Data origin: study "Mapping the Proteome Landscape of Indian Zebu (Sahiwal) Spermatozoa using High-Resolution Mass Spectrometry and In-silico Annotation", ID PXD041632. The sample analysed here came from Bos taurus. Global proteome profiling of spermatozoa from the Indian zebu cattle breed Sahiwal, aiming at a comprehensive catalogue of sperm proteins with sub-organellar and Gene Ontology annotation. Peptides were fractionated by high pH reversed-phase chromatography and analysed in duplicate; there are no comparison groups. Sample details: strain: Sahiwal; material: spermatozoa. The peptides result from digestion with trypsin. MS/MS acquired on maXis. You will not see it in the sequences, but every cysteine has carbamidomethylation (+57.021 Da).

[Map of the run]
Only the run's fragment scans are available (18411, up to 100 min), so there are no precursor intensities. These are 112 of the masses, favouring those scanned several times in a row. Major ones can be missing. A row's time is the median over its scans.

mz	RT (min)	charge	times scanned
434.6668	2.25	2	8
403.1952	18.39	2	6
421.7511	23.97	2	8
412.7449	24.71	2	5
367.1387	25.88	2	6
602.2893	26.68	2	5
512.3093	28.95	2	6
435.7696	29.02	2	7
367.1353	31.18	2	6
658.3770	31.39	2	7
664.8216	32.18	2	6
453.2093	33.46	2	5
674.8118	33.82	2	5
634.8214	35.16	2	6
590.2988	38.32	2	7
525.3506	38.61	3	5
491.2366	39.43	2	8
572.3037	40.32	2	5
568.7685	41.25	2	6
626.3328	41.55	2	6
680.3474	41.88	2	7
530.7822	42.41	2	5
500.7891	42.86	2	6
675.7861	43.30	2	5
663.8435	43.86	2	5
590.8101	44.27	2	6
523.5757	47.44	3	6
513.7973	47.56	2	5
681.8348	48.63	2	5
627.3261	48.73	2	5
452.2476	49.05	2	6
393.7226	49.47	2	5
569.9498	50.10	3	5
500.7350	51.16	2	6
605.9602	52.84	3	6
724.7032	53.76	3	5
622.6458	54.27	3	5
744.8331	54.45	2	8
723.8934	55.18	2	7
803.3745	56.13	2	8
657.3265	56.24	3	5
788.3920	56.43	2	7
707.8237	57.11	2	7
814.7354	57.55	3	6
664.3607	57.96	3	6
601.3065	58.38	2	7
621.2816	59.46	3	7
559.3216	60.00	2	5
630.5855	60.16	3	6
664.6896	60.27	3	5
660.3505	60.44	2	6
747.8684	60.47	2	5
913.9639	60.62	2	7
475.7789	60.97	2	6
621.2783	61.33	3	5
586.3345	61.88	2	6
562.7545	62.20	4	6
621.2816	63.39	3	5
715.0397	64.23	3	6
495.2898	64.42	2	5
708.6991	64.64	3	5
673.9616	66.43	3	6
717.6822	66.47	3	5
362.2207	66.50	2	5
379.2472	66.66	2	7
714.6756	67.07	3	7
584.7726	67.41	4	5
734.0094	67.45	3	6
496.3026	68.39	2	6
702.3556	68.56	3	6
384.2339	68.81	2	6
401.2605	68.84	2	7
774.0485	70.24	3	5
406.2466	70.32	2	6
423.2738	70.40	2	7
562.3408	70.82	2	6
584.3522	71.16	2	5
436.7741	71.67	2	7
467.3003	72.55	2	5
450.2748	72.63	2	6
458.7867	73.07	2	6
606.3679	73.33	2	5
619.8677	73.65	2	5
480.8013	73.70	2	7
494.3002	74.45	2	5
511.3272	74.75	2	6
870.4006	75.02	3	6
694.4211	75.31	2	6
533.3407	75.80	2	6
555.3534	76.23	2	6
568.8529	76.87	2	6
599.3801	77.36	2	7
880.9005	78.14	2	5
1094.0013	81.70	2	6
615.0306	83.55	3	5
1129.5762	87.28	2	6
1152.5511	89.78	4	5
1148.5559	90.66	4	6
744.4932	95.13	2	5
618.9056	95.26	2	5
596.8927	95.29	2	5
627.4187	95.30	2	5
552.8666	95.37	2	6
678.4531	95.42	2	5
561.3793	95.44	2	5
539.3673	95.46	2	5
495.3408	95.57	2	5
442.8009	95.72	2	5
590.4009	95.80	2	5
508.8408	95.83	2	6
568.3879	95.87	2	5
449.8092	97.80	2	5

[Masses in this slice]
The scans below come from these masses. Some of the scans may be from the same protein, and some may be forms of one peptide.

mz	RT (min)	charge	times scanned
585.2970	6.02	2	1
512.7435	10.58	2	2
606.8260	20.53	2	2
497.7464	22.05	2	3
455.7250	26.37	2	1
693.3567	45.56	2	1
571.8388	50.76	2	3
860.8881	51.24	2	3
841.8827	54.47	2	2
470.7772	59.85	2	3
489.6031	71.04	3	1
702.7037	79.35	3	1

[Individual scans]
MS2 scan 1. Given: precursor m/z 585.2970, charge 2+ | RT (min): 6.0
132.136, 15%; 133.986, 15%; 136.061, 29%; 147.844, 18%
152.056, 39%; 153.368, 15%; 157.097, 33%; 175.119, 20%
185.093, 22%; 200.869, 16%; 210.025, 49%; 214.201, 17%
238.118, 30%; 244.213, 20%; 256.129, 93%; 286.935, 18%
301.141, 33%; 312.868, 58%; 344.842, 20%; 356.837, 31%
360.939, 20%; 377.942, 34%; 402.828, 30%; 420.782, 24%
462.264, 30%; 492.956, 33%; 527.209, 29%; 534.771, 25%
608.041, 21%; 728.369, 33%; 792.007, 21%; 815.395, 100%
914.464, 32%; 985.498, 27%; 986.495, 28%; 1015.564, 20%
Assignment: SPAVSHESSLR [firm]
Protein: A-kinase anchor protein 3 (AKAP3, O77797)
Marked peaks: 175.12 is y1 | 462.26 is y4 | 728.37 is y6 | 815.40 is y7 | 914.46 is y8 | 985.50 is y9 | 185.09 is b2 | 256.13 is b3 | 238.12 is b3-H2O | 157.10 is a2 | 986.50 is y9 13C

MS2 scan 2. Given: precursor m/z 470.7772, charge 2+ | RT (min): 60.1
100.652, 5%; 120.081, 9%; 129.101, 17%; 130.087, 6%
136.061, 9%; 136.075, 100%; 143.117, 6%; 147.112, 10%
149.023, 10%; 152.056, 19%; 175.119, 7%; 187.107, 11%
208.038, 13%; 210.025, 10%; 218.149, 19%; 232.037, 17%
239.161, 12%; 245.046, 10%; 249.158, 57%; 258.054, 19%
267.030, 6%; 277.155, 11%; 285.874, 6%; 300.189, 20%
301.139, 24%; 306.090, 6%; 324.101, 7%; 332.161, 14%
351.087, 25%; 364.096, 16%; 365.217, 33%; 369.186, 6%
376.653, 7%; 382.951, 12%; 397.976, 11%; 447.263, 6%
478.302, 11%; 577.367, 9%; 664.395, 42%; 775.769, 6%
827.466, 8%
Assignment: LYSVIFAK [firm]
Protein: A-kinase anchor protein 3 (AKAP3, O77797)
Marked peaks: 147.11 is y1 | 218.15 is y2 | 365.22 is y3 | 478.30 is y4 | 577.37 is y5 | 664.40 is y6 | 827.47 is y7 | 277.16 is b2 | 129.10 is y1-H2O | 130.09 is y1-NH3 | 249.16 is a2 | 187.11 is int(SV) | 300.19 is int(SVI) | 120.08 is immonium F | 136.08 is immonium Y

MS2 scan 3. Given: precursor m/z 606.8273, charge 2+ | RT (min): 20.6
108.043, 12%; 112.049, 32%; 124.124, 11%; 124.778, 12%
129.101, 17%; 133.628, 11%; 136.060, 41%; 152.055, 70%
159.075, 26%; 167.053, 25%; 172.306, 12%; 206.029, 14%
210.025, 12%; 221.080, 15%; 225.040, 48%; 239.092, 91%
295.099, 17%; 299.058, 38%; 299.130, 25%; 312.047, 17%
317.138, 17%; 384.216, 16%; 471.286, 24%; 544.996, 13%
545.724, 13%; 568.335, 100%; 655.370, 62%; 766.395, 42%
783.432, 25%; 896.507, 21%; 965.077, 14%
Assignment: ASGTLQSPPNLK [firm]
Protein: A-kinase anchor protein 3 (AKAP3, O77797)
Marked peaks: 471.29 is y4 | 568.34 is y5 | 655.37 is y6 | 783.43 is y7 | 896.51 is y8 | 159.08 is b2 | 317.14 is b4 | 129.10 is y1-H2O | 766.40 is y7-NH3 | 299.13 is b4-H2O

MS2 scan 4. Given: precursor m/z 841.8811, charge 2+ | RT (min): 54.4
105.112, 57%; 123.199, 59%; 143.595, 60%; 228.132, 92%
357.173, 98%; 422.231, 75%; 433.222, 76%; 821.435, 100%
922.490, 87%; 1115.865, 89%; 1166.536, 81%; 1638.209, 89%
Assignment: LNECDETGGAFAGLTK [tentative]
Protein: A-kinase anchor protein 3 (AKAP3, O77797), if the peptide is right
Marked peaks: 922.49 is y10 | 228.13 is b2 | 357.17 is b3

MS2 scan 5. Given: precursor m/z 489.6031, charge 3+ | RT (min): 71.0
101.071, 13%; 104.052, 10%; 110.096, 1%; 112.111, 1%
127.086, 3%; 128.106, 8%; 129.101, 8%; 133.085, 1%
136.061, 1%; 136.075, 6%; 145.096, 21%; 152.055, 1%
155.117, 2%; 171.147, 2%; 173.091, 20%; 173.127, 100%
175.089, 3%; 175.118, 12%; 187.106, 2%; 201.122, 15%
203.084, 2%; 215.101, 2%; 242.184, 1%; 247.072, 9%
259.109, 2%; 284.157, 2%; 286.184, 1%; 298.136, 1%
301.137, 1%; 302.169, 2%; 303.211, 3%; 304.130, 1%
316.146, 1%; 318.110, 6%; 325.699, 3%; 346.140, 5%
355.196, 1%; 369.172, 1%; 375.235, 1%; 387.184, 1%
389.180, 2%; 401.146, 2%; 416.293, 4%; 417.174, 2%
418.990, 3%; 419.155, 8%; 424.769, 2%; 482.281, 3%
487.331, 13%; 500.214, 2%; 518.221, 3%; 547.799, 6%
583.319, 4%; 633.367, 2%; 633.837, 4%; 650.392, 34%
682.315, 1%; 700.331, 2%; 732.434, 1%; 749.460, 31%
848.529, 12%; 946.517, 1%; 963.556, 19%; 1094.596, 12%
Assignment: TVTAMDVVYALKR [firm]
Protein: Histone H4 (P62803)
Marked peaks: 175.12 is y1 | 303.21 is y2 | 416.29 is y3 | 487.33 is y4 | 650.39 is y5 | 325.70 is y5²⁺ | 749.46 is y6 | 375.24 is y6²⁺ | 848.53 is y7 | 424.77 is y7²⁺ | 963.56 is y8 | 482.28 is y8²⁺ | 1094.60 is y9 | 547.80 is y9²⁺ | 583.32 is y10²⁺ | 633.84 is y11²⁺ | 201.12 is b2 | 302.17 is b3 | 286.18 is y2-NH3 | 633.37 is y5-NH3 | 732.43 is y6-NH3 | 284.16 is b3-H2O | 355.20 is b4-H2O | 700.33 is b7-H2O | 173.13 is a2 | 145.10 is int(TA-CO) | 173.09 is int(TA) | 175.09 is int(AM-CO) | 187.11 is int(DV-CO) | 203.08 is int(AM) | 215.10 is int(DV) | 242.18 is int(LK) | 247.07 is int(MD) | 304.13 is int(TAM) | 318.11 is int(AMD) | 346.14 is int(MDV) | 417.17 is int(AMDV) | 419.16 is int(TAMD) | 104.05 is immonium M | 136.08 is immonium Y

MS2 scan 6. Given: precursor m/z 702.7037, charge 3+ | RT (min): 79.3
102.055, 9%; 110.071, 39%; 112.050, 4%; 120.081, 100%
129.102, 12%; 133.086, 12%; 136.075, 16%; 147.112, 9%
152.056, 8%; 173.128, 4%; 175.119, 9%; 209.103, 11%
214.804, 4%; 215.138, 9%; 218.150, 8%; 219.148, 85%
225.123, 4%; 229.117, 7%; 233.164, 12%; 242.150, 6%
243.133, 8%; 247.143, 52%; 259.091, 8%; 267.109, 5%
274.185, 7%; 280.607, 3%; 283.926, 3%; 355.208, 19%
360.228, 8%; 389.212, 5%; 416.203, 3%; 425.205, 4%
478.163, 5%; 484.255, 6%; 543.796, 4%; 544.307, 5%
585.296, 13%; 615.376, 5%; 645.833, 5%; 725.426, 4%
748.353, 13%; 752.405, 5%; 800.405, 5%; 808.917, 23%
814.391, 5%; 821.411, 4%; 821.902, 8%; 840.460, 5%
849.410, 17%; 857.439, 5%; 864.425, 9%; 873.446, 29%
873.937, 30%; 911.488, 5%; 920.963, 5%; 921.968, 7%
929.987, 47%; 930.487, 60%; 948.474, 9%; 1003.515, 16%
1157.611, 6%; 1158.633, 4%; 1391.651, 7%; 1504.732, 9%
Assignment: VFLENVIRDAVTYTEHAK isolated at M+1 [good]
Protein: Histone H4 (P62803)
Marked peaks: 147.11 is y1 | 218.15 is y2 | 355.21 is y3 | 484.26 is y4 | 585.30 is y5 | 748.35 is y6 | 849.41 is y7 | 425.21 is y7²⁺ | 948.47 is y8 | 645.83 is y11²⁺ | 808.92 is y14²⁺ | 873.45 is y15²⁺ | 929.99 is y16²⁺ | 1003.52 is y17²⁺ | 247.14 is b2 | 360.23 is b3 | 543.80 is b9²⁺ | 1157.61 is b10 | 129.10 is y1-H2O | 416.20 is y7-H2O²⁺ | 800.41 is y14-NH3²⁺ | 864.43 is y15-H2O²⁺ | 920.96 is y16-H2O²⁺ | 752.41 is b13-NH3²⁺ | 219.15 is a2 | 209.10 is int(HA) | 215.14 is int(LE-CO) | 225.12 is int(LE-H2O) | 243.13 is int(LE) | 267.11 is int(EH) | 102.06 is immonium E | 110.07 is immonium H | 120.08 is immonium F | 136.08 is immonium Y | 930.49 is y16²⁺ 13C

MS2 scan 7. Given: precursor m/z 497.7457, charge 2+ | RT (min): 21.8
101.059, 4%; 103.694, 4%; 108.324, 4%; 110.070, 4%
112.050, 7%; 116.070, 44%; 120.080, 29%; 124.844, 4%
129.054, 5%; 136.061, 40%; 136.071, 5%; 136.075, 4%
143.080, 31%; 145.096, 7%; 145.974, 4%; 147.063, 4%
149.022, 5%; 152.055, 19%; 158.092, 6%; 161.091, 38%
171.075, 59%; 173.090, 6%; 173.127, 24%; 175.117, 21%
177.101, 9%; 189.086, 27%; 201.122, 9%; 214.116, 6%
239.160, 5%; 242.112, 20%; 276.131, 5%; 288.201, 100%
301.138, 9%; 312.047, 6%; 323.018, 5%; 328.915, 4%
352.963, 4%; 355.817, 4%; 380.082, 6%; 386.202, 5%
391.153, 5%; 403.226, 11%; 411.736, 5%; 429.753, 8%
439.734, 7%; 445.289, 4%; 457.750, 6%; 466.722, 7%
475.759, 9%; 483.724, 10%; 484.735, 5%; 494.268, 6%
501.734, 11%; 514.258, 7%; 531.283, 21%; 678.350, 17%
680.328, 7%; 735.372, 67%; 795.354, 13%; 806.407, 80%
Assignment: STAGFQDIR [firm]
Protein: A-kinase anchor protein 3 (AKAP3, O77797)
Marked peaks: 175.12 is y1 | 288.20 is y2 | 403.23 is y3 | 531.28 is y4 | 678.35 is y5 | 735.37 is y6 | 806.41 is y7 | 189.09 is b2 | 158.09 is y1-NH3 | 386.20 is y3-NH3 | 514.26 is y4-NH3 | 171.08 is b2-H2O | 242.11 is b3-H2O | 161.09 is a2 | 145.10 is int(TA-CO) | 173.09 is int(TA) | 276.13 is int(FQ) | 120.08 is immonium F

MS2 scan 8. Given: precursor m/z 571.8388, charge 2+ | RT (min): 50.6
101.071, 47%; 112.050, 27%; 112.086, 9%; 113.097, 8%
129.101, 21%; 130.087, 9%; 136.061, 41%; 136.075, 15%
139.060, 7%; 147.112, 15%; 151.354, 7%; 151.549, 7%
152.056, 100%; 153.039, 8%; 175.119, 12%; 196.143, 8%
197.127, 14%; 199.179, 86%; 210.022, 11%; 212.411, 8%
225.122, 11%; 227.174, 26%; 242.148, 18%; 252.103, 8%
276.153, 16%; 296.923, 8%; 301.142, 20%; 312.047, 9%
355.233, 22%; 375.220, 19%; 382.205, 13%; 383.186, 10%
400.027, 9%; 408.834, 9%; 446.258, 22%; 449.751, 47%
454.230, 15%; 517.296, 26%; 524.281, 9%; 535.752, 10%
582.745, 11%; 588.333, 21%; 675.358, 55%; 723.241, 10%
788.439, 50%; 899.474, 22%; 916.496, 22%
Assignment: LLQLSAAAVEK [firm]
Protein: A-kinase anchor protein 3 (AKAP3, O77797)
Marked peaks: 147.11 is y1 | 276.15 is y2 | 375.22 is y3 | 446.26 is y4 | 517.30 is y5 | 588.33 is y6 | 675.36 is y7 | 788.44 is y8 | 916.50 is y9 | 227.17 is b2 | 355.23 is b3 | 129.10 is y1-H2O | 130.09 is y1-NH3 | 899.47 is y9-NH3 | 449.75 is y9-H2O²⁺ | 199.18 is a2 | 242.15 is int(LQ) | 101.07 is immonium Q

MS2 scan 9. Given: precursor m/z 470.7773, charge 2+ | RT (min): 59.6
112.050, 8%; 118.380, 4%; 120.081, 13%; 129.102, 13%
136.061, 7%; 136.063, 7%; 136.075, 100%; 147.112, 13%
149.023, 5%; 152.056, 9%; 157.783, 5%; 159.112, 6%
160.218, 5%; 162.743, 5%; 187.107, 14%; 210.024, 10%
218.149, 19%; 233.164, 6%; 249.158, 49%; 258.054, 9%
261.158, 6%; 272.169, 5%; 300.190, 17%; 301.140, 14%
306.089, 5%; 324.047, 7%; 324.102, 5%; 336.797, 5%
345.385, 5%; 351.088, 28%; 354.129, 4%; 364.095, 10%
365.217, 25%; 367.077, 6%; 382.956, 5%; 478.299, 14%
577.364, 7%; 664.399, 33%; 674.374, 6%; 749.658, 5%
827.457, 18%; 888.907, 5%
Same precursor as scan 2 and at about the same time. Shared peaks include that scan's y1, y2, y3, y4, y5, y6 and y7.
Assignment: LYSVIFAK [firm]
Protein: A-kinase anchor protein 3 (AKAP3, O77797)
Marked peaks: 147.11 is y1 | 218.15 is y2 | 365.22 is y3 | 478.30 is y4 | 577.36 is y5 | 664.40 is y6 | 827.46 is y7 | 129.10 is y1-H2O | 249.16 is a2 | 159.11 is int(SV-CO) | 187.11 is int(SV) | 233.16 is int(IF-CO) | 261.16 is int(IF) | 300.19 is int(SVI) | 120.08 is immonium F | 136.08 is immonium Y

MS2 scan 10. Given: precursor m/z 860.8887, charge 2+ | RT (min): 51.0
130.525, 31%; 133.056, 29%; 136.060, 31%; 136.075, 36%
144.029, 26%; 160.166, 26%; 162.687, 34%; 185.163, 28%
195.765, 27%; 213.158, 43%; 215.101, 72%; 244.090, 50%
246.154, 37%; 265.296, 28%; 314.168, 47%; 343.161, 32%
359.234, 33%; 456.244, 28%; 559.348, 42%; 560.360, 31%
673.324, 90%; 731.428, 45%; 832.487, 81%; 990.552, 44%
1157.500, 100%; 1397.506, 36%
Assignment: VDVYSPGDSQPQDWK [good]
Protein: A-kinase anchor protein 3 (AKAP3, O77797)
Marked peaks: 673.32 is y5 | 1157.50 is y10 | 215.10 is b2 | 314.17 is b3 | 136.08 is immonium Y

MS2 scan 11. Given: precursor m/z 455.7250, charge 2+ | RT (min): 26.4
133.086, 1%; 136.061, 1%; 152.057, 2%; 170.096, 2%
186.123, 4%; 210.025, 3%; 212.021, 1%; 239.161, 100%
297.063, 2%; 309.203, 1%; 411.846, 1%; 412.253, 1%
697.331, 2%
Assignment: NVNFASMK [tentative]
Protein: A-kinase anchor protein 3 (AKAP3, O77797), if the peptide is right
Marked peaks: 697.33 is y6 | 186.12 is a2

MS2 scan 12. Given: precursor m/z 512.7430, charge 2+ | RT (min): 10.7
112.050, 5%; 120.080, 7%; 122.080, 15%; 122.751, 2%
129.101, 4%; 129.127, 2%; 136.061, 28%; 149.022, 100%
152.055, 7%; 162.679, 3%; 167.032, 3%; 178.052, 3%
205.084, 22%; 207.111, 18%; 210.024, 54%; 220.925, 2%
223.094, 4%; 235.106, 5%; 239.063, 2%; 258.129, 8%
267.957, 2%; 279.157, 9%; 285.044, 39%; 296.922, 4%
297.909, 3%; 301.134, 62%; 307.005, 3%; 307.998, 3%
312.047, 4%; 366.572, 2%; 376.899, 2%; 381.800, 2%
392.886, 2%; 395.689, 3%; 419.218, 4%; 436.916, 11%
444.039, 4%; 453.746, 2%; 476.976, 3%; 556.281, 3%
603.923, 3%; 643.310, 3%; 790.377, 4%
Assignment: SFFSHGSQK [good]
Protein: A-kinase anchor protein 3 (AKAP3, O77797)
Marked peaks: 419.22 is y4 | 556.28 is y5 | 643.31 is y6 | 790.38 is y7 | 395.69 is y7²⁺ | 235.11 is b2 | 129.10 is y1-H2O | 207.11 is a2 | 120.08 is immonium F

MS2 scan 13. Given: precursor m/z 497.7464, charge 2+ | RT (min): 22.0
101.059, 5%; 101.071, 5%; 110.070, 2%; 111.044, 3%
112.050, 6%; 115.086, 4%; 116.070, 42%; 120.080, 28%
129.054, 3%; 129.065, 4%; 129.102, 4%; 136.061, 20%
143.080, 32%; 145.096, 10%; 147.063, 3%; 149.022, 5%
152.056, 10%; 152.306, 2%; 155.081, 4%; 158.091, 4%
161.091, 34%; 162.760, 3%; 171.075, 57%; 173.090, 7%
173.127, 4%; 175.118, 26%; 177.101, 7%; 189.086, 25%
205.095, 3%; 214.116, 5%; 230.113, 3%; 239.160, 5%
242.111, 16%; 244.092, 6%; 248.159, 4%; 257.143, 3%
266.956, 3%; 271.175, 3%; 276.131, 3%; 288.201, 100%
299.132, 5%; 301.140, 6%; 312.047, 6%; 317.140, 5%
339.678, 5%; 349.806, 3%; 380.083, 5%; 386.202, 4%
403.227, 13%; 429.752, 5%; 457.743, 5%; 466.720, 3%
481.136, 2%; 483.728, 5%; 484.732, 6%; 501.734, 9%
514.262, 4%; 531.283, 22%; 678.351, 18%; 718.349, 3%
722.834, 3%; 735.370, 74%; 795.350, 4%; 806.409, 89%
The same precursor as scan 7 and at about the same time. Shared peaks include that scan's b2, y1, y2, y3, y4, y5, y6 and y7.
Assignment: STAGFQDIR [firm]
Protein: A-kinase anchor protein 3 (AKAP3, O77797)
Marked peaks: 175.12 is y1 | 288.20 is y2 | 403.23 is y3 | 531.28 is y4 | 678.35 is y5 | 339.68 is y5²⁺ | 735.37 is y6 | 806.41 is y7 | 189.09 is b2 | 317.14 is b4 | 158.09 is y1-NH3 | 271.18 is y2-NH3 | 386.20 is y3-NH3 | 514.26 is y4-NH3 | 257.14 is y4-H2O²⁺ | 718.35 is y6-NH3 | 171.08 is b2-H2O | 242.11 is b3-H2O | 299.13 is b4-H2O | 161.09 is a2 | 129.07 is int(AG) | 145.10 is int(TA-CO) | 155.08 is int(TA-H2O) | 173.09 is int(TA) | 177.10 is int(GF-CO) | 205.10 is int(GF) | 230.11 is int(TAG) | 244.09 is int(QD) | 276.13 is int(FQ) | 101.07 is immonium Q | 120.08 is immonium F

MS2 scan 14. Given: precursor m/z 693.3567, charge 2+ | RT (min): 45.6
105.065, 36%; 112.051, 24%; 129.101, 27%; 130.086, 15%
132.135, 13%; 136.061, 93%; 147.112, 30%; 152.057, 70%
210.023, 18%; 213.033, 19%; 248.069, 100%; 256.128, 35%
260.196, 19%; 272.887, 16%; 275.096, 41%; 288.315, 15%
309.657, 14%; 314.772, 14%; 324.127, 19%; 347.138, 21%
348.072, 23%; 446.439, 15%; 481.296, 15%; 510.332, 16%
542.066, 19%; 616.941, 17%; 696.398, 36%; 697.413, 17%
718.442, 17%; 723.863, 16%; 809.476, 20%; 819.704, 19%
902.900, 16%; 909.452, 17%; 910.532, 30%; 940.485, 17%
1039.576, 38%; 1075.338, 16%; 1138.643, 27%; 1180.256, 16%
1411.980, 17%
Assignment: SCVETLGEHIIK [firm]
Protein: A-kinase anchor protein 3 (AKAP3, O77797)
Marked peaks: 147.11 is y1 | 260.20 is y2 | 510.33 is y4 | 696.40 is y6 | 809.48 is y7 | 910.53 is y8 | 1039.58 is y9 | 1138.64 is y10 | 248.07 is b2 | 347.14 is b3 | 129.10 is y1-H2O | 130.09 is y1-NH3 | 324.13 is int(GEH)

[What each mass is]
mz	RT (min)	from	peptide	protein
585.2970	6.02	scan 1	SPAVSHESSLR	AKAP3
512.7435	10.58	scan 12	SFFSHGSQK	AKAP3
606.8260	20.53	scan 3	ASGTLQSPPNLK	AKAP3
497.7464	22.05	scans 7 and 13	STAGFQDIR	AKAP3
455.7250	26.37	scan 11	NVNFASMK (uncertain)	AKAP3, if the peptide is right
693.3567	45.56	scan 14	SCVETLGEHIIK	AKAP3
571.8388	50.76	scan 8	LLQLSAAAVEK	AKAP3
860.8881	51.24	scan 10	VDVYSPGDSQPQDWK	AKAP3
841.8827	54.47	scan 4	LNECDETGGAFAGLTK (uncertain)	AKAP3, if the peptide is right
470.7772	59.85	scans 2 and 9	LYSVIFAK	AKAP3
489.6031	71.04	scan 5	TVTAMDVVYALKR	Histone H4 (P62803)
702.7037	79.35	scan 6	VFLENVIRDAVTYTEHAK isolated at M+1	Histone H4 (P62803)

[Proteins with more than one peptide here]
- Scans 1, 2, 3, 7, 8, 9, 10, 12, 13 and 14: 8 peptides of A-kinase anchor protein 3 (AKAP3, O77797). These scans cover residues 17-31, 61-69, 209-220, 368-376, 388-395, 452-463, 572-582 and 808-818 of its 858 residues. Scans 4 and 11 may belong here too.
- Scans 5 and 6: 2 peptides of Histone H4 (P62803). These scans cover residues 61-78 and 81-93 of its 103 residues.